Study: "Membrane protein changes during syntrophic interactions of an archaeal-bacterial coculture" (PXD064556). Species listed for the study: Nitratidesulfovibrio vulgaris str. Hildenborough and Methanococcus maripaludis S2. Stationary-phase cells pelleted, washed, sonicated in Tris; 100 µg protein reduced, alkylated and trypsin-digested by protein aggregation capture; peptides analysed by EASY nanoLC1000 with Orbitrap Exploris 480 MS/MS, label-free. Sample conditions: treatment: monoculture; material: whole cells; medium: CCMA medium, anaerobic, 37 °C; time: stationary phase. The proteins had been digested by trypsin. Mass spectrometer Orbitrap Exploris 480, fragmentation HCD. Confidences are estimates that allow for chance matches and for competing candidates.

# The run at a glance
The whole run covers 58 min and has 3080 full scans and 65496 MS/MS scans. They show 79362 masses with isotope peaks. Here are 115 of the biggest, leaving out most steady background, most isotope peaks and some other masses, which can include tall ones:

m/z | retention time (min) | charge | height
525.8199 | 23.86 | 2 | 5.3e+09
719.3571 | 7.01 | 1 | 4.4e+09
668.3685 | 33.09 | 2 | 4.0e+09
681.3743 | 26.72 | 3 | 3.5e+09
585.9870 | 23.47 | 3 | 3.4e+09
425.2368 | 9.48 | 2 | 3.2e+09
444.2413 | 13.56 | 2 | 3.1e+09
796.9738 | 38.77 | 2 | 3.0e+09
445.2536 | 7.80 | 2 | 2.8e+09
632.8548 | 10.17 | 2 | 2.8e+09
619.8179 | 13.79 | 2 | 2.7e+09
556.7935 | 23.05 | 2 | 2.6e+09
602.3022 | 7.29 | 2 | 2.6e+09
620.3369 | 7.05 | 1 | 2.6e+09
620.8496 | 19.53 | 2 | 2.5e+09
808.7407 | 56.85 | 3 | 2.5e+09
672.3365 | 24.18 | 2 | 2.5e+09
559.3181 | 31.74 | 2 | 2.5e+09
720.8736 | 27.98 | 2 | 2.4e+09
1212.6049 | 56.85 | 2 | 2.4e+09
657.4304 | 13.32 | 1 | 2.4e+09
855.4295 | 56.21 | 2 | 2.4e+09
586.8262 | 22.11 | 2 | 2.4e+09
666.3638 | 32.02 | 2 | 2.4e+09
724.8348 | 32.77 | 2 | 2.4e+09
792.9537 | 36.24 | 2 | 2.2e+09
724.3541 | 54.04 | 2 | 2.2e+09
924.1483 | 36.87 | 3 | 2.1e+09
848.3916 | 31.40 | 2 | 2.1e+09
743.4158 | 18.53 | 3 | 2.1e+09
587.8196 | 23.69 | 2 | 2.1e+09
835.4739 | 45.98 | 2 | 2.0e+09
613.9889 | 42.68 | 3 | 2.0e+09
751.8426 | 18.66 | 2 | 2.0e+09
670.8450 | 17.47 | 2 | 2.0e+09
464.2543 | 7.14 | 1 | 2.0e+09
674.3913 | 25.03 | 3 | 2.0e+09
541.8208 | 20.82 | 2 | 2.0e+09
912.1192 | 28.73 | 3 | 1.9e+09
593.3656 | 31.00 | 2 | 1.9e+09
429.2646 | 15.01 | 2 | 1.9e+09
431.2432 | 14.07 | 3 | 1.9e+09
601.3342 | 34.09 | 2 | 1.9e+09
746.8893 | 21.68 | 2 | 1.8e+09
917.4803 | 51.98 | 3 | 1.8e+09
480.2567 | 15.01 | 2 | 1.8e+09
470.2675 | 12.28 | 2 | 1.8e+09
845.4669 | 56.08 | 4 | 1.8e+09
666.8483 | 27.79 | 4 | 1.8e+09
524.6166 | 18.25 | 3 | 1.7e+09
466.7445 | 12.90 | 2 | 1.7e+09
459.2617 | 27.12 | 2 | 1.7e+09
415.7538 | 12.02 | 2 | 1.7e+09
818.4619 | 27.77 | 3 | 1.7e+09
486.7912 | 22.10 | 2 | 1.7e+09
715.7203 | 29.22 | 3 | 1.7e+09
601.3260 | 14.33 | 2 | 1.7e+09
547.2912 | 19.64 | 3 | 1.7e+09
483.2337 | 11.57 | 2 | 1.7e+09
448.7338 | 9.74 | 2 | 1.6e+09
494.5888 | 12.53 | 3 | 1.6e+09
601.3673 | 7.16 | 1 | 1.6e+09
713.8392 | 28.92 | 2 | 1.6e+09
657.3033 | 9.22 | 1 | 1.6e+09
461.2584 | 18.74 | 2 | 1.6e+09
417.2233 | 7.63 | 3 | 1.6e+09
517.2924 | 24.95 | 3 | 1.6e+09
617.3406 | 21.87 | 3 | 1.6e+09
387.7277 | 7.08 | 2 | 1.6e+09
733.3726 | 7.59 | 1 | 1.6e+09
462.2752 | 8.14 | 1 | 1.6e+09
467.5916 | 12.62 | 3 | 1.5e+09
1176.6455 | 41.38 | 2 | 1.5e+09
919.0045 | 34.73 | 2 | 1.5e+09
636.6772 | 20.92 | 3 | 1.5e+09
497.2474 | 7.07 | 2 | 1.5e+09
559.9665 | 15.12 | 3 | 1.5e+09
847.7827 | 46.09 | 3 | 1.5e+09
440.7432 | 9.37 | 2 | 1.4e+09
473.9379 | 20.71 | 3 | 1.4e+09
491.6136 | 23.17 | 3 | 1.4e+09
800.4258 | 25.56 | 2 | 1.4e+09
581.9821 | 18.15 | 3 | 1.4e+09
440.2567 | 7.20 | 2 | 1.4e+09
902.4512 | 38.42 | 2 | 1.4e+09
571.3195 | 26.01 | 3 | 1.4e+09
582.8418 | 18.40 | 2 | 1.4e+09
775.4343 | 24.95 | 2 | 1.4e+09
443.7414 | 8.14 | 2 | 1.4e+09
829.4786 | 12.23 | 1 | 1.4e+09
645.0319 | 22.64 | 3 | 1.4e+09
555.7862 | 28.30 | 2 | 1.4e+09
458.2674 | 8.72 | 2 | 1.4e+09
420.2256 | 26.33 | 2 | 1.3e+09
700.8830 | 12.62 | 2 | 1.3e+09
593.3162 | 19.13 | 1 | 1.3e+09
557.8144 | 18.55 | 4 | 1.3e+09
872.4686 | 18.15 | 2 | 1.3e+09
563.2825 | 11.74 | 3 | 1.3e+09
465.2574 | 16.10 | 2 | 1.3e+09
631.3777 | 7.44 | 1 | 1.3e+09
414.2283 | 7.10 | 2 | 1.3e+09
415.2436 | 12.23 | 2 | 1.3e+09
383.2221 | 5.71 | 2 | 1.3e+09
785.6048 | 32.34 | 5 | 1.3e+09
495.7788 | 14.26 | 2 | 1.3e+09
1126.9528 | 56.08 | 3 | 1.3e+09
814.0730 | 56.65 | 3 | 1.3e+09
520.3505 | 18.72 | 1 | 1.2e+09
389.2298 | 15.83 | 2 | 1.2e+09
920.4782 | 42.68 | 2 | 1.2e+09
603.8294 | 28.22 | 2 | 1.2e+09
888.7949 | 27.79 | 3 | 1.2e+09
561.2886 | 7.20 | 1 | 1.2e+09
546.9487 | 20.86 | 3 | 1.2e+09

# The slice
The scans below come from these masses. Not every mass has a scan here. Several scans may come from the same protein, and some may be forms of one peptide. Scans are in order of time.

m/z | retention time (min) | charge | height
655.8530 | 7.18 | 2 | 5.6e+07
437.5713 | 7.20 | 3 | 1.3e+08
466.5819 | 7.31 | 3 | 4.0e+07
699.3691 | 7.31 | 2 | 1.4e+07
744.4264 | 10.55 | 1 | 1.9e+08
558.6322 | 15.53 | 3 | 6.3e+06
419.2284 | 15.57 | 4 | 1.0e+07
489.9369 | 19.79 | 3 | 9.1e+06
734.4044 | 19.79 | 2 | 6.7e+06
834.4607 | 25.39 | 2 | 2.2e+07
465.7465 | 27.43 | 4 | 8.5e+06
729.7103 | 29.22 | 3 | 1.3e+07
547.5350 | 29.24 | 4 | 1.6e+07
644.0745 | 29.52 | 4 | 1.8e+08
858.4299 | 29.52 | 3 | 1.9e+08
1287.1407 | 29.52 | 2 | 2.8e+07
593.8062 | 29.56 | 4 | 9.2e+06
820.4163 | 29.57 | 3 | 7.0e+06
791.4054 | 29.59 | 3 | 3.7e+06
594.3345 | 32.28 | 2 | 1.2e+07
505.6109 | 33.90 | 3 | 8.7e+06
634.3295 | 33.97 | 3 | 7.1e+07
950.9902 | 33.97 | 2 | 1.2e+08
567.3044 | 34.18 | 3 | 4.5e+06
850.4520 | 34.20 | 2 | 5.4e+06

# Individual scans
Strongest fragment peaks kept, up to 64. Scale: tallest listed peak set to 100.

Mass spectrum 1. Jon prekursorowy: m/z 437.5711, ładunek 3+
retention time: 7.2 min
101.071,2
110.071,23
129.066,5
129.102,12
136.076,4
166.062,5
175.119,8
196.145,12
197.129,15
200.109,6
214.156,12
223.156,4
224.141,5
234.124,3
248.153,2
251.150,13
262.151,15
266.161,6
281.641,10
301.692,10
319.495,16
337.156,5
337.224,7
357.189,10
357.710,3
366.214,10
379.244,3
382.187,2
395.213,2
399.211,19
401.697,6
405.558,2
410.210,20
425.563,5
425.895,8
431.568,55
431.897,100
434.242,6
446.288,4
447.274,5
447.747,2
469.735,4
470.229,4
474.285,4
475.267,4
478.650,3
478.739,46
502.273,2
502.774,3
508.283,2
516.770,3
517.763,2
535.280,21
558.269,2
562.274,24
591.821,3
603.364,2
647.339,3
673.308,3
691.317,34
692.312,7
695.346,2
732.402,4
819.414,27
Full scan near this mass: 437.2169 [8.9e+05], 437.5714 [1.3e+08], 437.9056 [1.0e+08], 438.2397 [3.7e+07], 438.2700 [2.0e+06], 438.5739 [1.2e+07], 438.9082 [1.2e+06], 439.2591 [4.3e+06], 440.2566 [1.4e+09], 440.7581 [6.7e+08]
Fragment ions: {"175.119": "y1", "262.151": "y2", "399.211": "y3", "200.109": "y3++", "562.274": "y4", "281.641": "y4++", "691.317": "y5", "819.414": "y6", "410.210": "y6++", "478.739": "y7++", "319.495": "y7+++", "535.280": "y8++", "357.189": "y8+++", "591.821": "y9++", "382.187": "y3-NH3", "673.308": "y5-H2O", "337.156": "y5-H2O++", "401.697": "y6-NH3++", "469.735": "y7-H2O++", "470.229": "y7-NH3++", "224.141": "b2-H2O", "337.224": "b3-H2O", "474.285": "b4-H2O", "475.267": "b4-NH3", "603.364": "b5-NH3", "301.692": "b5-H2O++", "732.402": "b6-NH3", "366.214": "b6-H2O++", "447.747": "b7-H2O++", "516.770": "b8-NH3++", "101.071": "a1", "214.156": "a2", "431.568": "parent-H2O+++", "431.897": "parent-NH3+++", "223.156": "internal LH-CO", "251.150": "internal LH", "266.161": "internal HK", "379.244": "internal LHK", "558.269": "internal HKEY", "110.071": "immonium H", "136.076": "immonium Y"}
Interpretation: QILHKEYHSR
Assignment confidence: tentative
Other candidates: QLLHKEYHSR (tentative)
Mass alone cannot separate the I and L versions.
Protein: Methyl-coenzyme M reductase subunit alpha (mcrA, Q6LWZ5)

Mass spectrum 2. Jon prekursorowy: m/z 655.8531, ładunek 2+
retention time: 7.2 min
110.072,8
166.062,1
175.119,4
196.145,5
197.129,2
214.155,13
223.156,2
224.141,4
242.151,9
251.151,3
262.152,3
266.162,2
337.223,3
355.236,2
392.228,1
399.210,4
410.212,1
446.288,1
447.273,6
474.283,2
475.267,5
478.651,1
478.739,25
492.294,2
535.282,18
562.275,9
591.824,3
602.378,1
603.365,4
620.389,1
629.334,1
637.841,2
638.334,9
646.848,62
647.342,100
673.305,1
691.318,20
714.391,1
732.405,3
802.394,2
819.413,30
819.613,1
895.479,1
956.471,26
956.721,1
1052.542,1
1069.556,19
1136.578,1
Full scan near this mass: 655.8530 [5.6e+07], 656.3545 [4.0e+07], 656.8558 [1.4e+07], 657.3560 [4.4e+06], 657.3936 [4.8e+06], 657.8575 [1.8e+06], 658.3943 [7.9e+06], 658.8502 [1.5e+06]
Fragment ions: {"175.119": "y1", "262.152": "y2", "399.210": "y3", "562.275": "y4", "691.318": "y5", "819.413": "y6", "410.212": "y6++", "956.471": "y7", "478.739": "y7++", "1069.556": "y8", "535.282": "y8++", "591.824": "y9++", "242.151": "b2", "355.236": "b3", "492.294": "b4", "620.389": "b5", "1136.578": "b9", "673.305": "y5-H2O", "802.394": "y6-NH3", "224.141": "b2-H2O", "337.223": "b3-H2O", "474.283": "b4-H2O", "475.267": "b4-NH3", "602.378": "b5-H2O", "603.365": "b5-NH3", "732.405": "b6-NH3", "214.155": "a2", "646.848": "parent-H2O++", "647.342": "parent-NH3++", "223.156": "internal LH-CO", "251.151": "internal LH", "266.162": "internal HK", "110.072": "immonium H"}
Interpretation: QILHKEYHSR
Assignment confidence: tentative
Other candidates: QLLHKEYHSR (tentative)
Mass alone cannot separate the I and L versions.
Protein: Methyl-coenzyme M reductase subunit alpha (mcrA, Q6LWZ5)

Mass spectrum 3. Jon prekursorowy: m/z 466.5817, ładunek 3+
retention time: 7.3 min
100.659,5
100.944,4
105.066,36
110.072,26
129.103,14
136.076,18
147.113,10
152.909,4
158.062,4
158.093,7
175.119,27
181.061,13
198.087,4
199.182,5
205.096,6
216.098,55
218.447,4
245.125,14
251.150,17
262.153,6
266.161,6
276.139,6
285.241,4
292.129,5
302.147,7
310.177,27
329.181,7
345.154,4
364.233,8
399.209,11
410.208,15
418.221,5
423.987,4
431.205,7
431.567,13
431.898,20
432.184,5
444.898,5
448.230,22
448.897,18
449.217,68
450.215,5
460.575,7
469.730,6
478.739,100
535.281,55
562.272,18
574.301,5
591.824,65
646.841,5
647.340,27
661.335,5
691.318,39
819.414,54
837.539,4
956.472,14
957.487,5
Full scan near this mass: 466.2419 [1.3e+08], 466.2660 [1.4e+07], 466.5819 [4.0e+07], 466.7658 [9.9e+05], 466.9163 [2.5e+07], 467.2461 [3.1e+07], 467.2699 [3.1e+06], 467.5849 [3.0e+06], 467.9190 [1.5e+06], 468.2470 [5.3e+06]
Fragment ions: {"175.119": "y1", "262.153": "y2", "399.209": "y3", "562.272": "y4", "691.318": "y5", "819.414": "y6", "410.208": "y6++", "956.472": "y7", "478.739": "y7++", "535.281": "y8++", "591.824": "y9++", "216.098": "b2", "329.181": "b3", "158.093": "y1-NH3", "245.125": "y2-NH3", "469.730": "y7-H2O++", "646.841": "y10-H2O++", "647.340": "y10-NH3++", "198.087": "b2-H2O", "460.575": "parent-H2O+++", "251.150": "internal LH", "266.161": "internal HK", "364.233": "internal ILH", "110.072": "immonium H", "136.076": "immonium Y"}
Interpretation: SQILHKEYHSR
Assignment confidence: tentative
Other candidates: SQLLHKEYHSR (tentative)
Mass alone cannot separate the I and L versions.
Protein: Methyl-coenzyme M reductase subunit alpha (mcrA, Q6LWZ5)

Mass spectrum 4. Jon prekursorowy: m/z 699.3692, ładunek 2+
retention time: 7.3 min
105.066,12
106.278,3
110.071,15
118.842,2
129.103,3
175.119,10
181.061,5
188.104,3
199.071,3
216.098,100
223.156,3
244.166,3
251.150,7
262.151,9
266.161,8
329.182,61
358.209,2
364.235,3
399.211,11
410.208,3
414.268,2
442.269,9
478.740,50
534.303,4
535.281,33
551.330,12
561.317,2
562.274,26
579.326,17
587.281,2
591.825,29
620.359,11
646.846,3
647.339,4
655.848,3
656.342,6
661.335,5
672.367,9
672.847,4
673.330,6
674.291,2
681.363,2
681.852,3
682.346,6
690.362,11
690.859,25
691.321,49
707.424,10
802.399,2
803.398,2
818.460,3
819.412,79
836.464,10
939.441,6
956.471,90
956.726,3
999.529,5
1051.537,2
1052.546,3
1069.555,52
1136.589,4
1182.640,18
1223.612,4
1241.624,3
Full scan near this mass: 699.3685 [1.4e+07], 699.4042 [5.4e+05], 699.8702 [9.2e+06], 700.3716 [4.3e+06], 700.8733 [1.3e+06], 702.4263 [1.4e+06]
Fragment ions: {"175.119": "y1", "262.151": "y2", "399.211": "y3", "562.274": "y4", "691.321": "y5", "819.412": "y6", "410.208": "y6++", "956.471": "y7", "478.740": "y7++", "1069.555": "y8", "535.281": "y8++", "1182.640": "y9", "591.825": "y9++", "655.848": "y10++", "216.098": "b2", "329.182": "b3", "442.269": "b4", "579.326": "b5", "707.424": "b6", "836.464": "b7", "999.529": "b8", "1136.589": "b9", "1223.612": "b10", "674.291": "y5-NH3", "939.441": "y7-NH3", "1051.537": "y8-H2O", "646.846": "y10-H2O++", "647.339": "y10-NH3++", "199.071": "b2-NH3", "561.317": "b5-H2O", "818.460": "b7-H2O", "188.104": "a2", "551.330": "a5", "690.362": "parent-H2O++", "690.859": "parent-NH3++", "223.156": "internal LH-CO", "251.150": "internal LH", "266.161": "internal HK", "364.235": "internal ILH", "110.071": "immonium H"}
Interpretation: SQILHKEYHSR
Assignment confidence: tentative
Other candidates: SQLLHKEYHSR (tentative)
Mass alone cannot separate the I and L versions.
Protein: Methyl-coenzyme M reductase subunit alpha (mcrA, Q6LWZ5)

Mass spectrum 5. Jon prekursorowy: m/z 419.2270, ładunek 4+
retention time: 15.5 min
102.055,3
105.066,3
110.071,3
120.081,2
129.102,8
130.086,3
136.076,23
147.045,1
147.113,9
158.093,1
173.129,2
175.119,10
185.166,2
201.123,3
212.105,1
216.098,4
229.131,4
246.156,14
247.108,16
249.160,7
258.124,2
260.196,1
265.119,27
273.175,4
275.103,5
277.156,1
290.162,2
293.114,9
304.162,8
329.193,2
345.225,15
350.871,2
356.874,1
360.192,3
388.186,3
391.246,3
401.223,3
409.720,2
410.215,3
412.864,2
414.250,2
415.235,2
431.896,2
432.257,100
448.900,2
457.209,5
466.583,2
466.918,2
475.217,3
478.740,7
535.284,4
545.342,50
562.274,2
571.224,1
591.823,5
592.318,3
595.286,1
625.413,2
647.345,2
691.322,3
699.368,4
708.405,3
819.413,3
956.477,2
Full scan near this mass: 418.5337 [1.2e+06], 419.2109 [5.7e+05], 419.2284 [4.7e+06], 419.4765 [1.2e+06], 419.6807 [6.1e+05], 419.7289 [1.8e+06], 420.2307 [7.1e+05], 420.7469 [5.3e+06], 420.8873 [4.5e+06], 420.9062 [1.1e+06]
Fragment ions: {"175.119": "y1", "562.274": "y4", "691.322": "y5", "819.413": "y6", "410.215": "y6++", "956.477": "y7", "478.740": "y7++", "535.284": "y8++", "591.823": "y9++", "699.368": "y11++", "466.583": "y11+++", "277.156": "b2", "158.093": "y1-NH3", "647.345": "y10-NH3++", "475.217": "b4-NH3", "249.160": "a2", "102.055": "immonium E", "110.071": "immonium H", "136.076": "immonium Y", "466.918": "y11+++ iso1"}
Interpretation: YLSQILHKEYHSR
Assignment confidence: tentative
Other candidates: YLSQLLHKEYHSR (tentative)
Mass alone cannot separate the I and L versions.
Protein: Methyl-coenzyme M reductase subunit alpha (mcrA, Q6LWZ5)

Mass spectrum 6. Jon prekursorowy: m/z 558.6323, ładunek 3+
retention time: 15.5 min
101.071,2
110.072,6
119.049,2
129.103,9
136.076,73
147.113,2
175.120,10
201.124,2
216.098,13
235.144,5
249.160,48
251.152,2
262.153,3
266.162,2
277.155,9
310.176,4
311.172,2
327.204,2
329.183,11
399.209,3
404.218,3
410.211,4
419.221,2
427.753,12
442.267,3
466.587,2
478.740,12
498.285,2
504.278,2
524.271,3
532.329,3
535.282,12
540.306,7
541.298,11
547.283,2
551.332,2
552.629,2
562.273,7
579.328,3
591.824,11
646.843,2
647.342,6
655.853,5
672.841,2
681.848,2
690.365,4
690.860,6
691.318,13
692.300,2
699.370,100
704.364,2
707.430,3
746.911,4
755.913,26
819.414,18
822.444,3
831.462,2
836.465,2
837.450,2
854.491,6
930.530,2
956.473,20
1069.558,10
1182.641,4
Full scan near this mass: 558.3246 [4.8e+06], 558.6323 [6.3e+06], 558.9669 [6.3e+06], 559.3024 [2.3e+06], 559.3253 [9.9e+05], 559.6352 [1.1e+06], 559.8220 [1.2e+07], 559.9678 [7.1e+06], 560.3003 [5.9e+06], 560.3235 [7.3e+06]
Fragment ions: {"175.120": "y1", "262.153": "y2", "399.209": "y3", "562.273": "y4", "691.318": "y5", "819.414": "y6", "410.211": "y6++", "956.473": "y7", "478.740": "y7++", "1069.558": "y8", "535.282": "y8++", "1182.641": "y9", "591.824": "y9++", "655.853": "y10++", "699.370": "y11++", "755.913": "y12++", "504.278": "y12+++", "277.155": "b2", "646.843": "y10-H2O++", "647.342": "y10-NH3++", "690.365": "y11-H2O++", "690.860": "y11-NH3++", "746.911": "y12-H2O++", "249.160": "a2", "552.629": "parent-H2O+++", "837.450": "parent++", "201.124": "internal LS", "216.098": "internal SQ", "251.152": "internal LH", "266.162": "internal HK", "311.172": "internal LSQ-H2O", "329.183": "internal LSQ", "442.267": "internal LSQI", "101.071": "immonium Q", "110.072": "immonium H", "136.076": "immonium Y"}
Interpretation: YLSQILHKEYHSR
Assignment confidence: tentative
Other candidates: YLSQLLHKEYHSR (tentative)
Mass alone cannot separate the I and L versions.
Protein: Methyl-coenzyme M reductase subunit alpha (mcrA, Q6LWZ5)

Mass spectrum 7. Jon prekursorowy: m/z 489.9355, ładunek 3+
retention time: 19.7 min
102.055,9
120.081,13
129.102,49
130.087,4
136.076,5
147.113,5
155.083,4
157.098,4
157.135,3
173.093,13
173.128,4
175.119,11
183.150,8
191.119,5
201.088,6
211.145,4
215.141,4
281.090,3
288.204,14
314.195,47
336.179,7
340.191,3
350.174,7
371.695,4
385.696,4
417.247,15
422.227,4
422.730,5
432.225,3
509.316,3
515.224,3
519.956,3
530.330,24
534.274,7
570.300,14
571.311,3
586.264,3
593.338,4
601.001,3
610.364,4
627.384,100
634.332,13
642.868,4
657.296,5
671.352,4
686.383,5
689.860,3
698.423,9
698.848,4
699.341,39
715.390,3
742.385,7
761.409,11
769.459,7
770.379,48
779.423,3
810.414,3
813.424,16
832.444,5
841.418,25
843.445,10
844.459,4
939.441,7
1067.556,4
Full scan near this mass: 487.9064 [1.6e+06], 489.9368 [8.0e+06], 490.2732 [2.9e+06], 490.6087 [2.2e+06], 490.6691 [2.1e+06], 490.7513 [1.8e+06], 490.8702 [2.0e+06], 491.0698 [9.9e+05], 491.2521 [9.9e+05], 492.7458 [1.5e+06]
Fragment ions: {"175.119": "y1", "288.204": "y2", "417.247": "y3", "530.330": "y4", "627.384": "y5", "314.195": "y5++", "698.423": "y6", "769.459": "y7", "570.300": "b5", "699.341": "b6", "350.174": "b6++", "770.379": "b7", "385.696": "b7++", "841.418": "b8", "157.135": "a2", "671.352": "a6", "742.385": "a7", "813.424": "a8", "173.093": "internal EA-CO", "183.150": "internal PL-CO", "201.088": "internal EA", "211.145": "internal PL", "515.224": "internal RNDE", "102.055": "immonium E"}
Interpretation: AIRNDEAAPLELR
Assignment confidence: confident
Other candidates: none
Protein: Methyl-coenzyme M reductase subunit alpha (mcrA, Q6LWZ5)

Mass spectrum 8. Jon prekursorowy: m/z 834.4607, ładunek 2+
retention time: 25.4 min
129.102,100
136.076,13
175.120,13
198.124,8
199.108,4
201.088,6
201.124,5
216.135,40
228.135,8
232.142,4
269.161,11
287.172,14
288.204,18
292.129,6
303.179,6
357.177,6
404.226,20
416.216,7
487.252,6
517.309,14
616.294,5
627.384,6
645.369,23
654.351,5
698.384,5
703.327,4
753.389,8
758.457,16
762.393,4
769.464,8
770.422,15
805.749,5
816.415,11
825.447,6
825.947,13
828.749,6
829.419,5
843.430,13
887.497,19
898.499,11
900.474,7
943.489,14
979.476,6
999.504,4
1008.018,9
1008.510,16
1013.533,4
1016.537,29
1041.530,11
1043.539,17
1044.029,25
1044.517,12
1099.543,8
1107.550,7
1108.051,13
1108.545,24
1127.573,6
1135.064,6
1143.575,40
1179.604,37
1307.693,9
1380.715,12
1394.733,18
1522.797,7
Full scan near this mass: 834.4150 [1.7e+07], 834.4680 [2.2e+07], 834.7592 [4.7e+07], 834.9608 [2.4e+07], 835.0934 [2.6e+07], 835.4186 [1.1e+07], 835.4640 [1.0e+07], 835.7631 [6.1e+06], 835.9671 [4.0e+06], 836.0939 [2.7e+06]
Compared with scan 7, the neutral mass is about 200.12 Da heavier. The peaks in common include that scan's y1, y2, y5 and y7. Moved by the same mass: that scan's b5 to 770.422 (b7 here), b8 to 1041.530 (b10 here).
Fragment ions: {"175.120": "y1", "288.204": "y2", "627.384": "y5", "769.464": "y7", "898.499": "y8", "1013.533": "y9", "1127.573": "y10", "201.124": "b2", "770.422": "b7", "1041.530": "b10", "1380.715": "b13", "753.389": "b7-NH3", "825.447": "parent-H2O++", "825.947": "parent-NH3++"}
Interpretation: SLAIRNDEAAPLELR
Assignment confidence: confident
Other candidates: none
Protein: Methyl-coenzyme M reductase subunit alpha (mcrA, Q6LWZ5)

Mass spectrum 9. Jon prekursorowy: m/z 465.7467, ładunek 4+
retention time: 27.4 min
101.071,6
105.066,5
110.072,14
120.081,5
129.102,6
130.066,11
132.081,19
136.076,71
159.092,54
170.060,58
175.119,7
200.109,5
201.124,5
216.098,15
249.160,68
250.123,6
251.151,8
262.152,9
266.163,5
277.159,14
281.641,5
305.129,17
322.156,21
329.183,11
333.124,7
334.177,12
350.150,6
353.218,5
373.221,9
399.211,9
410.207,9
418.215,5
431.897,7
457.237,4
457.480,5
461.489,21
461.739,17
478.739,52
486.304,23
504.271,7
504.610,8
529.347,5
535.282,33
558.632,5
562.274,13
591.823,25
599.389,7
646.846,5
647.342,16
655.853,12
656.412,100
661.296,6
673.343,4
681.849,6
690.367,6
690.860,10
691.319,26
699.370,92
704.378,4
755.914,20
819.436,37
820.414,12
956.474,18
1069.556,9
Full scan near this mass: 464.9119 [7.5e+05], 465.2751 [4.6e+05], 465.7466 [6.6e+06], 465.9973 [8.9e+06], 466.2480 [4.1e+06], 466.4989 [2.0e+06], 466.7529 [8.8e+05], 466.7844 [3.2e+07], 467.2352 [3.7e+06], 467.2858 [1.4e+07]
Fragment ions: {"175.119": "y1", "262.152": "y2", "399.211": "y3", "200.109": "y3++", "562.274": "y4", "281.641": "y4++", "691.319": "y5", "410.207": "y6++", "956.474": "y7", "478.739": "y7++", "1069.556": "y8", "535.282": "y8++", "591.823": "y9++", "655.853": "y10++", "699.370": "y11++", "755.914": "y12++", "558.632": "y13+++", "350.150": "b2", "646.846": "y10-H2O++", "647.342": "y10-NH3++", "690.367": "y11-H2O++", "690.860": "y11-NH3++", "661.296": "b5-NH3", "322.156": "a2", "461.489": "parent-NH3++++", "201.124": "internal LS", "216.098": "internal SQ", "251.151": "internal LH", "266.163": "internal HK", "329.183": "internal LSQ", "101.071": "immonium Q", "110.072": "immonium H", "136.076": "immonium Y", "159.092": "immonium W", "461.739": "parent-NH3++++ iso1"}
Interpretation: WYLSQILHKEYHSR
Assignment confidence: tentative
Other candidates: WYLSQLLHKEYHSR (tentative)
Mass alone cannot separate the I and L versions.
Protein: Methyl-coenzyme M reductase subunit alpha (mcrA, Q6LWZ5)

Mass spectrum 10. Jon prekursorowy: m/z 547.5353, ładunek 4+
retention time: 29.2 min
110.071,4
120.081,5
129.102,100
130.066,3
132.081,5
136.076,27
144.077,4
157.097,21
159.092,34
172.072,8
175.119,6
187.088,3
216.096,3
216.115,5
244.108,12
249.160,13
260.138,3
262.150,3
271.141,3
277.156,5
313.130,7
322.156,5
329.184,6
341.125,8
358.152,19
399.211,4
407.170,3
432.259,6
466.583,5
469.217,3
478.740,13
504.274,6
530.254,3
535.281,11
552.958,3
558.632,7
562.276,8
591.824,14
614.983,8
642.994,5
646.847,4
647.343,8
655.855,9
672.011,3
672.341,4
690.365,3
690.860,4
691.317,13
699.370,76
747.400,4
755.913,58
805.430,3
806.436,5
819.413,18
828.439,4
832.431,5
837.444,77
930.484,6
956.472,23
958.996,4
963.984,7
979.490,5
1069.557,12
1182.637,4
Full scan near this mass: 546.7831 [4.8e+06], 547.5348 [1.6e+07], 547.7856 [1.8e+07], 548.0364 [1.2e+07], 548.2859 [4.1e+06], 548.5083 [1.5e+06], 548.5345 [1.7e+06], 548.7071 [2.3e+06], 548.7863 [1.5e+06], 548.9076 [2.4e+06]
Fragment ions: {"175.119": "y1", "262.150": "y2", "399.211": "y3", "562.276": "y4", "691.317": "y5", "819.413": "y6", "956.472": "y7", "478.740": "y7++", "1069.557": "y8", "535.281": "y8++", "1182.637": "y9", "591.824": "y9++", "655.855": "y10++", "699.370": "y11++", "466.583": "y11+++", "755.913": "y12++", "504.274": "y12+++", "837.444": "y13++", "558.632": "y13+++", "930.484": "y14++", "958.996": "y15++", "157.097": "b2", "271.141": "b3", "646.847": "y10-H2O++", "647.343": "y10-NH3++", "690.365": "y11-H2O++", "690.860": "y11-NH3++", "747.400": "y12-NH3++", "828.439": "y13-H2O++", "129.102": "a2", "144.077": "internal NG-CO", "172.072": "internal NG", "216.096": "internal SQ", "216.115": "internal GW-CO", "244.108": "internal GW", "249.160": "internal YL-CO", "277.156": "internal YL", "329.184": "internal LSQ", "358.152": "internal NGW", "407.170": "internal GWY", "110.071": "immonium H", "136.076": "immonium Y", "159.092": "immonium W"}
Interpretation: GVNGWYLSQILHKEYHSR
Assignment confidence: tentative
Other candidates: GVNGWYLSQLLHKEYHSR (tentative)
Mass alone cannot separate the I and L versions.
Protein: Methyl-coenzyme M reductase subunit alpha (mcrA, Q6LWZ5)

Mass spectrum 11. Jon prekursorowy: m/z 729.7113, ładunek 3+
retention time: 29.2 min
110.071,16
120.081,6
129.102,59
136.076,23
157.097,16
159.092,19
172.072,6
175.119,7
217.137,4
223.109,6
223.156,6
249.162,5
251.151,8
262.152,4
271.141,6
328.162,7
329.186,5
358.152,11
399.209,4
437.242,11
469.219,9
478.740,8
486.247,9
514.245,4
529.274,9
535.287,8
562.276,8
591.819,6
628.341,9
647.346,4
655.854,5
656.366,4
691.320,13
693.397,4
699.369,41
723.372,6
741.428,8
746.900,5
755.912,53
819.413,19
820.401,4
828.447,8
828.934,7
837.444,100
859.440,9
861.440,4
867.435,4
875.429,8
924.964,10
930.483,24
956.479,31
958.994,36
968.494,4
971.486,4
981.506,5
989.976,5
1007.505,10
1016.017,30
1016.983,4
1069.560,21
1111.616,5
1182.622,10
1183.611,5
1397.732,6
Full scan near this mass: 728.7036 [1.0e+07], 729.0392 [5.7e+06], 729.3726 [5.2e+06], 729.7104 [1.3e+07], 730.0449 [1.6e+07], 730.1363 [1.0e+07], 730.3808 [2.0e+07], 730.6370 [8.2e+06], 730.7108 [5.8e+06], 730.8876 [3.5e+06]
Fragment ions: {"175.119": "y1", "262.152": "y2", "399.209": "y3", "562.276": "y4", "691.320": "y5", "819.413": "y6", "956.479": "y7", "478.740": "y7++", "1069.560": "y8", "535.287": "y8++", "591.819": "y9++", "655.854": "y10++", "1397.732": "y11", "699.369": "y11++", "755.912": "y12++", "837.444": "y13++", "930.483": "y14++", "958.994": "y15++", "1016.017": "y16++", "157.097": "b2", "271.141": "b3", "328.162": "b4", "514.245": "b5", "647.346": "y10-NH3++", "746.900": "y12-H2O++", "828.447": "y13-H2O++", "828.934": "y13-NH3++", "1007.505": "y16-NH3++", "129.102": "a2", "486.247": "a5", "172.072": "internal NG", "223.156": "internal LH-CO", "251.151": "internal LH", "358.152": "internal NGW", "110.071": "immonium H", "136.076": "immonium Y", "159.092": "immonium W"}
Interpretation: GVNGWYLSQILHKEYHSR
Assignment confidence: tentative
Other candidates: GVNGWYLSQLLHKEYHSR (tentative)
Mass alone cannot separate the I and L versions.
Protein: Methyl-coenzyme M reductase subunit alpha (mcrA, Q6LWZ5)

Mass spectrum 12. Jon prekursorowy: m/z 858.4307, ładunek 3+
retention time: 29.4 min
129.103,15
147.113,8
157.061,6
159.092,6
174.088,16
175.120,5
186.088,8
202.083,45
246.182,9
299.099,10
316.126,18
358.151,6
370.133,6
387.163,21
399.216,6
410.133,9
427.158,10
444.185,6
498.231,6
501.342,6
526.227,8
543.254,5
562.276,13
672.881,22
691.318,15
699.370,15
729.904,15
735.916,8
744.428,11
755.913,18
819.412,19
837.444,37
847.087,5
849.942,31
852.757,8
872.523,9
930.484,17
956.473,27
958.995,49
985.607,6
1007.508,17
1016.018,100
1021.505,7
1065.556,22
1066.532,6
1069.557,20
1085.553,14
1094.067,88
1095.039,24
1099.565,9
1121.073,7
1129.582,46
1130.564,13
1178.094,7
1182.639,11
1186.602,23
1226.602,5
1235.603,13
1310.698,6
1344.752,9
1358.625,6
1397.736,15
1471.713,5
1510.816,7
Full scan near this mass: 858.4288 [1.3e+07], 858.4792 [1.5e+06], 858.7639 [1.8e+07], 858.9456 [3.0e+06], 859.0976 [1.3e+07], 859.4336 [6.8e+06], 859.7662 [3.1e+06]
Fragment ions: {"175.120": "y1", "399.216": "y3", "562.276": "y4", "691.318": "y5", "819.412": "y6", "956.473": "y7", "1069.557": "y8", "1182.639": "y9", "1310.698": "y10", "1397.736": "y11", "699.370": "y11++", "1510.816": "y12", "755.913": "y12++", "837.444": "y13++", "930.484": "y14++", "958.995": "y15++", "1016.018": "y16++", "1065.556": "y17++", "1094.067": "y18++", "1129.582": "y19++", "1186.602": "y20++", "202.083": "b2", "316.126": "b3", "387.163": "b4", "444.185": "b5", "543.254": "b6", "1007.508": "y16-NH3++", "1085.553": "y18-NH3++", "1121.073": "y19-NH3++", "1178.094": "y20-NH3++", "299.099": "b3-NH3", "370.133": "b4-NH3", "427.158": "b5-NH3", "526.227": "b6-NH3", "174.088": "a2", "852.757": "parent-NH3+++", "186.088": "internal NA", "358.151": "internal NGW", "159.092": "immonium W"}
Interpretation: NSNAGVNGWYLSQILHKEYHSR
Assignment confidence: tentative
Other candidates: NSNAGVNGWYLSQLLHKEYHSR (tentative)
Mass alone cannot separate the I and L versions.
Protein: Methyl-coenzyme M reductase subunit alpha (mcrA, Q6LWZ5)

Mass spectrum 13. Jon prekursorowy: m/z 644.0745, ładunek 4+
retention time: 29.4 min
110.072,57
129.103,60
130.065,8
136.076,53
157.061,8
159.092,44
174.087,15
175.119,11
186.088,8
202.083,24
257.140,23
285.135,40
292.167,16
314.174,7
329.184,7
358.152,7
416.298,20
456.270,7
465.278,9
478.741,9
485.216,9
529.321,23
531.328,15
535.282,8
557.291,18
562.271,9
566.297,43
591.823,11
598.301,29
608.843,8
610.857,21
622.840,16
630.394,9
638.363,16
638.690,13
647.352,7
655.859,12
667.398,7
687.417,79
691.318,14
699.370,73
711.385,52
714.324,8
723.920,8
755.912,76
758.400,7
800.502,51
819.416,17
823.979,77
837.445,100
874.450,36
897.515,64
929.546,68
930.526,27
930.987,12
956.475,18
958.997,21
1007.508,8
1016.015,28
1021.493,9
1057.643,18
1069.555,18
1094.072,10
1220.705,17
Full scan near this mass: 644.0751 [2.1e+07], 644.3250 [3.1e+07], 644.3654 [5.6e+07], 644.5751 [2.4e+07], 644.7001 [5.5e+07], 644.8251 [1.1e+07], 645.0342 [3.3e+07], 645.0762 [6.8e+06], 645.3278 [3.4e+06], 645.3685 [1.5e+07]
Fragment ions: {"175.119": "y1", "562.271": "y4", "691.318": "y5", "819.416": "y6", "956.475": "y7", "478.741": "y7++", "1069.555": "y8", "535.282": "y8++", "591.823": "y9++", "655.859": "y10++", "699.370": "y11++", "755.912": "y12++", "837.445": "y13++", "958.997": "y15++", "1016.015": "y16++", "1094.072": "y18++", "202.083": "b2", "714.324": "b8", "1007.508": "y16-NH3++", "174.087": "a2", "329.184": "internal LSQ", "358.152": "internal NGW", "110.072": "immonium H", "136.076": "immonium Y", "159.092": "immonium W"}
Interpretation: NSNAGVNGWYLSQILHKEYHSR
Assignment confidence: tentative
Other candidates: NSNAGVNGWYLSQLLHKEYHSR (tentative)
Mass alone cannot separate the I and L versions.
Protein: Methyl-coenzyme M reductase subunit alpha (mcrA, Q6LWZ5)

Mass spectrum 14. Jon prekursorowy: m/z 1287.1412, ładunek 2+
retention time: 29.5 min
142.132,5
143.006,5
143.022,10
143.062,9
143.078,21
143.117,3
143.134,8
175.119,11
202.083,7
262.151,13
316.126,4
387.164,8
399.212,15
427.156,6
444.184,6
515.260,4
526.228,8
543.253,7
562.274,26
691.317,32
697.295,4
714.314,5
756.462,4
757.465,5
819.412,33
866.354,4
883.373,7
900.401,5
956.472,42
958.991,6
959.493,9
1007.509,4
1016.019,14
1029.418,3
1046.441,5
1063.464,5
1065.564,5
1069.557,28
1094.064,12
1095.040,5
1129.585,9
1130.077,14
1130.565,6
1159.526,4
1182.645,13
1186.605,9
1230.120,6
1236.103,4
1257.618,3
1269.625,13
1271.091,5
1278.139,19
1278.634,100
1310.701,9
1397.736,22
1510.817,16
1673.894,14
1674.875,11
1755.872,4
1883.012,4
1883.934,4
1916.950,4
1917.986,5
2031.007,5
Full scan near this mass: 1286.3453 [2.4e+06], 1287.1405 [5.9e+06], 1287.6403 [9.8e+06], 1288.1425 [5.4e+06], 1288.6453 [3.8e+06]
Fragment ions: {"175.119": "y1", "262.151": "y2", "399.212": "y3", "562.274": "y4", "691.317": "y5", "819.412": "y6", "956.472": "y7", "1069.557": "y8", "1182.645": "y9", "1310.701": "y10", "1397.736": "y11", "1510.817": "y12", "1673.894": "y13", "958.991": "y15++", "2031.007": "y16", "1016.019": "y16++", "1065.564": "y17++", "1094.064": "y18++", "1129.585": "y19++", "1186.605": "y20++", "1230.120": "y21++", "202.083": "b2", "316.126": "b3", "387.164": "b4", "444.184": "b5", "543.253": "b6", "714.314": "b8", "900.401": "b9", "1063.464": "b10", "1007.509": "y16-NH3++", "427.156": "b5-NH3", "526.228": "b6-NH3", "697.295": "b8-NH3", "883.373": "b9-NH3", "1046.441": "b10-NH3", "1159.526": "b11-NH3", "515.260": "a6", "1278.139": "parent-H2O++", "1278.634": "parent-NH3++", "959.493": "y15++ iso1", "1130.077": "y19++ iso1"}
Interpretation: NSNAGVNGWYLSQILHKEYHSR
Assignment confidence: tentative
Other candidates: NSNAGVNGWYLSQLLHKEYHSR (tentative)
Mass alone cannot separate the I and L versions.
Protein: Methyl-coenzyme M reductase subunit alpha (mcrA, Q6LWZ5)

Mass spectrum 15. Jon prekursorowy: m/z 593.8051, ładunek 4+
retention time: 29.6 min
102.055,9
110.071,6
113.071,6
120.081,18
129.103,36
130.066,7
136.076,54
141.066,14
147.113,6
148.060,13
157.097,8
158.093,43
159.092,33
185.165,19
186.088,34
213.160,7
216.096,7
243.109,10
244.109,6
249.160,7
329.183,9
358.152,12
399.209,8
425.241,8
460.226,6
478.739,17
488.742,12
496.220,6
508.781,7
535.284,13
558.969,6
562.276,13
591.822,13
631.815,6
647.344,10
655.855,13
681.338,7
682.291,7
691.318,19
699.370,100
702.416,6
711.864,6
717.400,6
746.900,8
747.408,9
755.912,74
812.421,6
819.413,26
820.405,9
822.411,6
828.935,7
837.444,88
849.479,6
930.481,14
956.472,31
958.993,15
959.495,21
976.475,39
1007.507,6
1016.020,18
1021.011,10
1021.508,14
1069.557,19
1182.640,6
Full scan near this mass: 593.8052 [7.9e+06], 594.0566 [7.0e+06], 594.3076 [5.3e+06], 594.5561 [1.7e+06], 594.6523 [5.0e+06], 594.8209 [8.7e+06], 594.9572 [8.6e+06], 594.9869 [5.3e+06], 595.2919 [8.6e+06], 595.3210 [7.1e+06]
Fragment ions: {"399.209": "y3", "562.276": "y4", "691.318": "y5", "819.413": "y6", "956.472": "y7", "478.739": "y7++", "1069.557": "y8", "535.284": "y8++", "1182.640": "y9", "591.822": "y9++", "655.855": "y10++", "699.370": "y11++", "755.912": "y12++", "837.444": "y13++", "930.481": "y14++", "958.993": "y15++", "1016.020": "y16++", "186.088": "b2", "243.109": "b3", "647.344": "y10-NH3++", "746.900": "y12-H2O++", "828.935": "y13-NH3++", "1007.507": "y16-NH3++", "496.220": "b6-NH3", "682.291": "b7-NH3", "158.093": "a2", "129.103": "internal GV-CO", "157.097": "internal GV", "216.096": "internal SQ", "244.109": "internal GW", "329.183": "internal LSQ", "358.152": "internal NGW", "102.055": "immonium E", "110.071": "immonium H", "136.076": "immonium Y", "159.092": "immonium W", "747.408": "y12-H2O++ iso1", "959.495": "y15++ iso1"}
Interpretation: NAGVNGWYLSQILHKEYHSR
Assignment confidence: tentative
Other candidates: NAGVNGWYLSQLLHKEYHSR (tentative)
Mass alone cannot separate the I and L versions.
Protein: Methyl-coenzyme M reductase subunit alpha (mcrA, Q6LWZ5)

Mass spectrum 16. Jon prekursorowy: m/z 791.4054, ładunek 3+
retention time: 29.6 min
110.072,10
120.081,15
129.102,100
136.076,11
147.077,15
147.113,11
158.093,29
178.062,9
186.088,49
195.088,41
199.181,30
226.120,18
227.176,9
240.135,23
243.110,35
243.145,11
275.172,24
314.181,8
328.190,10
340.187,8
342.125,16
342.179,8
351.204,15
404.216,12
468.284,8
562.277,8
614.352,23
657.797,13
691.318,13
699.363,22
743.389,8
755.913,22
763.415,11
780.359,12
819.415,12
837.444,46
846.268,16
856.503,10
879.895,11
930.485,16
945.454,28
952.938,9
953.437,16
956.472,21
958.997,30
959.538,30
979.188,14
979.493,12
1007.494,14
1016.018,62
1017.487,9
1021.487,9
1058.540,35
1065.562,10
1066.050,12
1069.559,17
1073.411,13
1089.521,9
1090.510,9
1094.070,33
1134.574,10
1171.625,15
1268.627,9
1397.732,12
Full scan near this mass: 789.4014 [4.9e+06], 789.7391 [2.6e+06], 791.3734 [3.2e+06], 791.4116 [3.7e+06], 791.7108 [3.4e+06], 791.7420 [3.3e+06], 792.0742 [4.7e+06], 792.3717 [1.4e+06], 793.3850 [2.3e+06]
Fragment ions: {"562.277": "y4", "691.318": "y5", "819.415": "y6", "956.472": "y7", "1069.559": "y8", "1397.732": "y11", "699.363": "y11++", "755.913": "y12++", "837.444": "y13++", "930.485": "y14++", "958.997": "y15++", "1016.018": "y16++", "1065.562": "y17++", "1094.070": "y18++", "186.088": "b2", "243.110": "b3", "342.179": "b4", "1007.494": "y16-NH3++", "158.093": "a2", "314.181": "a4", "110.072": "immonium H", "136.076": "immonium Y"}
Interpretation: NAGVNGWYLSQILHKEYHSR
Assignment confidence: tentative
Other candidates: NAGVNGWYLSQLLHKEYHSR (tentative)
Mass alone cannot separate the I and L versions.
Protein: Methyl-coenzyme M reductase subunit alpha (mcrA, Q6LWZ5)

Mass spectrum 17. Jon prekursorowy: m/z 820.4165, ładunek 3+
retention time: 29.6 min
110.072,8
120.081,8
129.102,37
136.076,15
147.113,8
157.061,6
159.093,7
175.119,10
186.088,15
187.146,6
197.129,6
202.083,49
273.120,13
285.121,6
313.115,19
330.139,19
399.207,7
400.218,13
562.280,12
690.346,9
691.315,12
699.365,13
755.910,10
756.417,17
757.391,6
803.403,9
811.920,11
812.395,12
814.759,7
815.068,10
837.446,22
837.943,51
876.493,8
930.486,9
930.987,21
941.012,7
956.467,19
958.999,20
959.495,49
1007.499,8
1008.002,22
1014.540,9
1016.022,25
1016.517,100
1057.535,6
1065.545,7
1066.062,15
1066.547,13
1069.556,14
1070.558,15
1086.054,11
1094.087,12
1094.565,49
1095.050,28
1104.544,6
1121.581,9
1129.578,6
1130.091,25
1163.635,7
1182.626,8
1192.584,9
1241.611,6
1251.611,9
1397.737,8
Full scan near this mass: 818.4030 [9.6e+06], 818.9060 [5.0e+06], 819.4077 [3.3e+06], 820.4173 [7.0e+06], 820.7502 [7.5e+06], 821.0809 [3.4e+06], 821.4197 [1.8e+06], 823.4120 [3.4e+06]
Fragment ions: {"175.119": "y1", "399.207": "y3", "562.280": "y4", "691.315": "y5", "956.467": "y7", "1069.556": "y8", "1182.626": "y9", "1397.737": "y11", "699.365": "y11++", "755.910": "y12++", "837.446": "y13++", "930.486": "y14++", "958.999": "y15++", "1016.022": "y16++", "1065.545": "y17++", "1129.578": "y19++", "202.083": "b2", "273.120": "b3", "330.139": "b4", "1007.499": "y16-NH3++", "313.115": "b4-NH3", "811.920": "b15-H2O++", "812.395": "b15-NH3++", "110.072": "immonium H", "136.076": "immonium Y", "159.093": "immonium W", "756.417": "y12++ iso1", "1070.558": "y8 iso1"}
Interpretation: SNAGVNGWYLSQILHKEYHSR
Assignment confidence: tentative
Other candidates: SNAGVNGWYLSQLLHKEYHSR (tentative)
Mass alone cannot separate the I and L versions.
Protein: Methyl-coenzyme M reductase subunit alpha (mcrA, Q6LWZ5)

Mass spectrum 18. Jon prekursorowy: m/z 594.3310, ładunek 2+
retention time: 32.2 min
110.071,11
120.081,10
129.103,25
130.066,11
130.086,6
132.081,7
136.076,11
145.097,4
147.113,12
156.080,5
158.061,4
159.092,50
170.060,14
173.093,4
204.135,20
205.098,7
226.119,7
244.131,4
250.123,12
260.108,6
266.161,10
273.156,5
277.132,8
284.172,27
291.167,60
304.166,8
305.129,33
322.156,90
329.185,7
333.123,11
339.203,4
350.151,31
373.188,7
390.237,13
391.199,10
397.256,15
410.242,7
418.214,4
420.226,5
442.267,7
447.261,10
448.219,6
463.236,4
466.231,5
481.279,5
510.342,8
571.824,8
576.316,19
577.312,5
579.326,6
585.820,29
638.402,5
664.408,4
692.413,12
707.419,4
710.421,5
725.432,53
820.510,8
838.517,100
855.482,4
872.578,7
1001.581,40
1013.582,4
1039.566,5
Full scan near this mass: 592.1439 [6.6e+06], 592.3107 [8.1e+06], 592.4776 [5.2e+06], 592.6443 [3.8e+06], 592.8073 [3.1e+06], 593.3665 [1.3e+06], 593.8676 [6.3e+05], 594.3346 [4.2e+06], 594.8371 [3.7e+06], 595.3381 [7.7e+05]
Fragment ions: {"147.113": "y1", "284.172": "y2", "397.256": "y3", "510.342": "y4", "638.402": "y5", "725.432": "y6", "838.517": "y7", "1001.581": "y8", "350.151": "b2", "463.236": "b3", "129.103": "y1-H2O", "130.086": "y1-NH3", "266.161": "y2-H2O", "707.419": "y6-H2O", "820.510": "y7-H2O", "322.156": "a2", "585.820": "parent-NH3++", "329.185": "internal LSQ", "442.267": "internal LSQI", "110.071": "immonium H", "136.076": "immonium Y", "159.092": "immonium W"}
Interpretation: WYLSQILHK
Assignment confidence: tentative
Other candidates: WYLSQLLHK (tentative)
Mass alone cannot separate the I and L versions.
Protein: Methyl-coenzyme M reductase subunit alpha (mcrA, Q6LWZ5)

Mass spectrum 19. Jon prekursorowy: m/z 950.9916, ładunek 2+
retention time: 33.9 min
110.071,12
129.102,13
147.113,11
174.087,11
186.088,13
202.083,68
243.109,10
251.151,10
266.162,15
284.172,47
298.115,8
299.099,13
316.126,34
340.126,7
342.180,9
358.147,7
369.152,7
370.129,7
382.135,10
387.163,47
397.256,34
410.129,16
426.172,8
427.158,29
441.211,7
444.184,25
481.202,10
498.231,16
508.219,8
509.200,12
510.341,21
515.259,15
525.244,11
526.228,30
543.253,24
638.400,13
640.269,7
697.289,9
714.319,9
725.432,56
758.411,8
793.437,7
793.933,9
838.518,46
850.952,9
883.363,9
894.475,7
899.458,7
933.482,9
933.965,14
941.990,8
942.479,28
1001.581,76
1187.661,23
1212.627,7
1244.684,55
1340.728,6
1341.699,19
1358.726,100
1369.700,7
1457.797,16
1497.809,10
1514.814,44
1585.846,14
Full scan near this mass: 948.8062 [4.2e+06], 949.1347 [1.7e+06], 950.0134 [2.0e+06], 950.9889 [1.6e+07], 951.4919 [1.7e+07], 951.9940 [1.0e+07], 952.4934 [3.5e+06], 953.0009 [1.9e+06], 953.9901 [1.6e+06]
Fragment ions: {"147.113": "y1", "284.172": "y2", "397.256": "y3", "510.341": "y4", "638.400": "y5", "725.432": "y6", "838.518": "y7", "1001.581": "y8", "1187.661": "y9", "1244.684": "y10", "1358.726": "y11", "1457.797": "y12", "1514.814": "y13", "1585.846": "y14", "793.437": "y14++", "202.083": "b2", "316.126": "b3", "387.163": "b4", "444.184": "b5", "543.253": "b6", "714.319": "b8", "129.102": "y1-H2O", "266.162": "y2-H2O", "1341.699": "y11-NH3", "298.115": "b3-H2O", "299.099": "b3-NH3", "369.152": "b4-H2O", "426.172": "b5-H2O", "427.158": "b5-NH3", "525.244": "b6-H2O", "526.228": "b6-NH3", "640.269": "b7-NH3", "697.289": "b8-NH3", "883.363": "b9-NH3", "174.087": "a2", "515.259": "a6", "941.990": "parent-H2O++", "942.479": "parent-NH3++", "186.088": "internal NA", "243.109": "internal NAG", "251.151": "internal LH", "342.180": "internal NAGV", "110.071": "immonium H", "793.933": "y14++ iso1"}
Interpretation: NSNAGVNGWYLSQILHK
Assignment confidence: tentative
Other candidates: NSNAGVNGWYLSQLLHK (tentative)
Mass alone cannot separate the I and L versions.
Protein: Methyl-coenzyme M reductase subunit alpha (mcrA, Q6LWZ5)

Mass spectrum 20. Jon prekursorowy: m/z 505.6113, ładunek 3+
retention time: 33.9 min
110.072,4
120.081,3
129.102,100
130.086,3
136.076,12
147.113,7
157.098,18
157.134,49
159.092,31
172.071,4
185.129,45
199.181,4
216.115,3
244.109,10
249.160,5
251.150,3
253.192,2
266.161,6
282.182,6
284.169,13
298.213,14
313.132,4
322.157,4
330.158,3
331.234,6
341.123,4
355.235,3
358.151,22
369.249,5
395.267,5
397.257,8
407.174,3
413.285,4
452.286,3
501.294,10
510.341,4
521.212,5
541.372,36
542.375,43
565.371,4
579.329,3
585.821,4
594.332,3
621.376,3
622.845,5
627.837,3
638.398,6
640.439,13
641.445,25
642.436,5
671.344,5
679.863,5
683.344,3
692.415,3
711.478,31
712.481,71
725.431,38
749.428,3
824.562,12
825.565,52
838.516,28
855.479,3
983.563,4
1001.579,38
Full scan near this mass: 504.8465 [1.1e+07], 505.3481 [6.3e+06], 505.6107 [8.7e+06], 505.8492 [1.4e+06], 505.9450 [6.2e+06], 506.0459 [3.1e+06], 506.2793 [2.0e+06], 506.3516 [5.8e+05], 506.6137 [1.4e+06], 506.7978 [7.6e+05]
Fragment ions: {"147.113": "y1", "284.169": "y2", "397.257": "y3", "510.341": "y4", "638.398": "y5", "725.431": "y6", "838.516": "y7", "1001.579": "y8", "501.294": "y8++", "594.332": "y9++", "622.845": "y10++", "679.863": "y11++", "157.098": "b2", "130.086": "y1-NH3", "266.161": "y2-H2O", "621.376": "y5-NH3", "983.563": "y8-H2O", "585.821": "y9-NH3++", "129.102": "a2", "355.235": "internal QIL", "358.151": "internal NGW", "407.174": "internal GWY", "521.212": "internal NGWY", "110.072": "immonium H", "136.076": "immonium Y", "159.092": "immonium W"}
Interpretation: GVNGWYLSQILHK
Assignment confidence: tentative
Other candidates: GVNGWYLSQLLHK (tentative)
Mass alone cannot separate the I and L versions.
Protein: Methyl-coenzyme M reductase subunit alpha (mcrA, Q6LWZ5)

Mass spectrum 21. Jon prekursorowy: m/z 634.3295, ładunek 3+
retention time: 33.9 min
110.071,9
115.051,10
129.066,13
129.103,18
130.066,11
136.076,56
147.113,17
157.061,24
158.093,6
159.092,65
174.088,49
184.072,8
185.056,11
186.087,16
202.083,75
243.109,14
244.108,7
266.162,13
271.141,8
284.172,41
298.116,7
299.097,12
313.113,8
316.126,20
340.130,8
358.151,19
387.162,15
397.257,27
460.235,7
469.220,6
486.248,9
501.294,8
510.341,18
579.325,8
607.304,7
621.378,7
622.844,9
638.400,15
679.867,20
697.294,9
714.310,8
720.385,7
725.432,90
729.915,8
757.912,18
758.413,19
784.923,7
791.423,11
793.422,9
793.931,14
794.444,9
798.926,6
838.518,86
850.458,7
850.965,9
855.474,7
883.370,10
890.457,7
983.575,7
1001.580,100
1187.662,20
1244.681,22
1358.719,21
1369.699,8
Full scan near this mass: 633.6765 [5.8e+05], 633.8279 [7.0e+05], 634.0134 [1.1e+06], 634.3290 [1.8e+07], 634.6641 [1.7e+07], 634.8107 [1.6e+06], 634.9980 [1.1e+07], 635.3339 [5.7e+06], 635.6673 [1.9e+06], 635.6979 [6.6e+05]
Fragment ions: {"147.113": "y1", "284.172": "y2", "397.257": "y3", "510.341": "y4", "638.400": "y5", "725.432": "y6", "838.518": "y7", "1001.580": "y8", "501.294": "y8++", "1187.662": "y9", "1244.681": "y10", "622.844": "y10++", "1358.719": "y11", "679.867": "y11++", "757.912": "y13++", "850.458": "y15++", "202.083": "b2", "316.126": "b3", "387.162": "b4", "129.103": "y1-H2O", "266.162": "y2-H2O", "621.378": "y5-NH3", "983.575": "y8-H2O", "784.923": "y14-NH3++", "184.072": "b2-H2O", "185.056": "b2-NH3", "298.116": "b3-H2O", "299.097": "b3-NH3", "697.294": "b8-NH3", "883.370": "b9-NH3", "174.088": "a2", "129.066": "internal AG", "158.093": "internal NA-CO", "186.087": "internal NA", "243.109": "internal NAG", "244.108": "internal GW", "271.141": "internal GVN", "358.151": "internal NGW", "110.071": "immonium H", "136.076": "immonium Y", "159.092": "immonium W", "758.413": "y13++ iso1", "850.965": "y15++ iso1"}
Interpretation: NSNAGVNGWYLSQILHK
Assignment confidence: tentative
Other candidates: NSNAGVNGWYLSQLLHK (tentative)
Mass alone cannot separate the I and L versions.
Protein: Methyl-coenzyme M reductase subunit alpha (mcrA, Q6LWZ5)

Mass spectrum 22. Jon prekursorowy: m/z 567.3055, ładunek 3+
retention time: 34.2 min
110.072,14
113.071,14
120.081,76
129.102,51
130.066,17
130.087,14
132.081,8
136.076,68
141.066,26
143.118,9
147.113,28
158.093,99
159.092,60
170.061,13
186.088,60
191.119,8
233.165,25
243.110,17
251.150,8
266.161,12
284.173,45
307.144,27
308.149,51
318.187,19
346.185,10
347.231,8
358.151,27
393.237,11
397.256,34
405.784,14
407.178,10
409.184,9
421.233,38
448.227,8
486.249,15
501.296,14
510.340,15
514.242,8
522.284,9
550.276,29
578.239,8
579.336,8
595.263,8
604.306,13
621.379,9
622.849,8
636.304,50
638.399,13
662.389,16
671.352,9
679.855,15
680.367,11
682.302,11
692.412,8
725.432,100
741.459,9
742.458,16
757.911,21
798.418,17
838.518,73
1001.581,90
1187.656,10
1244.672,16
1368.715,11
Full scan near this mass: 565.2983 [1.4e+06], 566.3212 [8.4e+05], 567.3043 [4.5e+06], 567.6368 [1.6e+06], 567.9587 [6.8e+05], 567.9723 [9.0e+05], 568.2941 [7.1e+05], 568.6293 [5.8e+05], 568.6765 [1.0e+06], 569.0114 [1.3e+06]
Fragment ions: {"147.113": "y1", "284.173": "y2", "397.256": "y3", "510.340": "y4", "638.399": "y5", "725.432": "y6", "838.518": "y7", "1001.581": "y8", "501.296": "y8++", "1187.656": "y9", "1244.672": "y10", "622.849": "y10++", "757.911": "y13++", "186.088": "b2", "243.110": "b3", "129.102": "y1-H2O", "130.087": "y1-NH3", "266.161": "y2-H2O", "621.379": "y5-NH3", "671.352": "y11-NH3++", "682.302": "b7-NH3", "158.093": "a2", "251.150": "internal LH", "358.151": "internal NGW", "110.072": "immonium H", "136.076": "immonium Y", "159.092": "immonium W"}
Interpretation: NAGVNGWYLSQILHK
Assignment confidence: tentative
Other candidates: NAGVNGWYLSQLLHK (tentative)
Mass alone cannot separate the I and L versions.
Protein: Methyl-coenzyme M reductase subunit alpha (mcrA, Q6LWZ5)

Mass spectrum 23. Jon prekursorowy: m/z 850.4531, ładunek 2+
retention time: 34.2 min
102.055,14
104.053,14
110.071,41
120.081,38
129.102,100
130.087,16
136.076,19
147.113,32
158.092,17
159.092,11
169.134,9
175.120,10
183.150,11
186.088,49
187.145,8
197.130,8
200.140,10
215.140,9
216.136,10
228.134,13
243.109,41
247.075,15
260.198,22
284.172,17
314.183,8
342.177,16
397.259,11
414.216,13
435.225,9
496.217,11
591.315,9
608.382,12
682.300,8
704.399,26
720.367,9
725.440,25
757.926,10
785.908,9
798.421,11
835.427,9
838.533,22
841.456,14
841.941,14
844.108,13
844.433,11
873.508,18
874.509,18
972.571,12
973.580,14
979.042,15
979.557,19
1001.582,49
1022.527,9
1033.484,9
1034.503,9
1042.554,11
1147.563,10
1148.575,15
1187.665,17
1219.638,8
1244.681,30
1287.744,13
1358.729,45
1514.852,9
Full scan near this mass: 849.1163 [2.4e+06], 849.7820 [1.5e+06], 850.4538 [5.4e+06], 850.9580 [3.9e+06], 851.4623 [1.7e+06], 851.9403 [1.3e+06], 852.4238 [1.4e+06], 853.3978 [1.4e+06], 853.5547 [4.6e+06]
Fragment ions: {"147.113": "y1", "284.172": "y2", "397.259": "y3", "725.440": "y6", "1001.582": "y8", "1187.665": "y9", "1244.681": "y10", "1358.729": "y11", "186.088": "b2", "243.109": "b3", "342.177": "b4", "129.102": "y1-H2O", "130.087": "y1-NH3", "496.217": "b6-NH3", "682.300": "b7-NH3", "158.092": "a2", "314.183": "a4", "841.456": "parent-H2O++", "841.941": "parent-NH3++", "228.134": "internal AGV", "110.071": "immonium H", "136.076": "immonium Y", "159.092": "immonium W"}
Interpretation: NAGVNGWYLSQILHK
Assignment confidence: tentative
Other candidates: NAGVNGWYLSQLLHK (tentative)
Mass alone cannot separate the I and L versions.
Protein: Methyl-coenzyme M reductase subunit alpha (mcrA, Q6LWZ5)

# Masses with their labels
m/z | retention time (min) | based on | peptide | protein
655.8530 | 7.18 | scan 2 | QILHKEYHSR (I or L uncertain) | mcrA
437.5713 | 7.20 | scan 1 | QILHKEYHSR (I or L uncertain) | mcrA
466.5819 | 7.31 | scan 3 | SQILHKEYHSR (I or L uncertain) | mcrA
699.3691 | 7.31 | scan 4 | SQILHKEYHSR (I or L uncertain) | mcrA
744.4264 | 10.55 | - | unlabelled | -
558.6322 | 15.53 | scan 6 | YLSQILHKEYHSR (I or L uncertain) | mcrA
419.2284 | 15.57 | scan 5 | YLSQILHKEYHSR (I or L uncertain) | mcrA
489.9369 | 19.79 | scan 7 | AIRNDEAAPLELR | mcrA
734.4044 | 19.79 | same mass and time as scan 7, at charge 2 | AIRNDEAAPLELR | mcrA
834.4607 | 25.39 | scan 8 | SLAIRNDEAAPLELR | mcrA
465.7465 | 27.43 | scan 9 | WYLSQILHKEYHSR (I or L uncertain) | mcrA
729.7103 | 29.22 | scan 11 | GVNGWYLSQILHKEYHSR (I or L uncertain) | mcrA
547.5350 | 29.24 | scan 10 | GVNGWYLSQILHKEYHSR (I or L uncertain) | mcrA
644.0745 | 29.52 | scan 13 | NSNAGVNGWYLSQILHKEYHSR (I or L uncertain) | mcrA
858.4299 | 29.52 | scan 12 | NSNAGVNGWYLSQILHKEYHSR (I or L uncertain) | mcrA
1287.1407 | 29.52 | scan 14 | NSNAGVNGWYLSQILHKEYHSR (I or L uncertain) | mcrA
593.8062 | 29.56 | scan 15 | NAGVNGWYLSQILHKEYHSR (I or L uncertain) | mcrA
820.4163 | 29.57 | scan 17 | SNAGVNGWYLSQILHKEYHSR (I or L uncertain) | mcrA
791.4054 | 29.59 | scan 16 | NAGVNGWYLSQILHKEYHSR (I or L uncertain) | mcrA
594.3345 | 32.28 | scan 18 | WYLSQILHK (I or L uncertain) | mcrA
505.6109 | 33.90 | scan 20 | GVNGWYLSQILHK (I or L uncertain) | mcrA
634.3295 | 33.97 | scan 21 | NSNAGVNGWYLSQILHK (I or L uncertain) | mcrA
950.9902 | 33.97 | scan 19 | NSNAGVNGWYLSQILHK (I or L uncertain) | mcrA
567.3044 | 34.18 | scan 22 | NAGVNGWYLSQILHK (I or L uncertain) | mcrA
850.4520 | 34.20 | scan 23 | NAGVNGWYLSQILHK (I or L uncertain) | mcrA

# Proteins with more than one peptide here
- Scans 1, 2, 3, 4, 5, 6, 7, 8, 9, 10, 11, 12, 13, 14, 15, 16, 17, 18, 19, 20, 21, 22 and 23: 14 peptides of Methyl-coenzyme M reductase subunit alpha (mcrA, Q6LWZ5). These scans cover residues 422-443 and 460-474 of its 553 residues.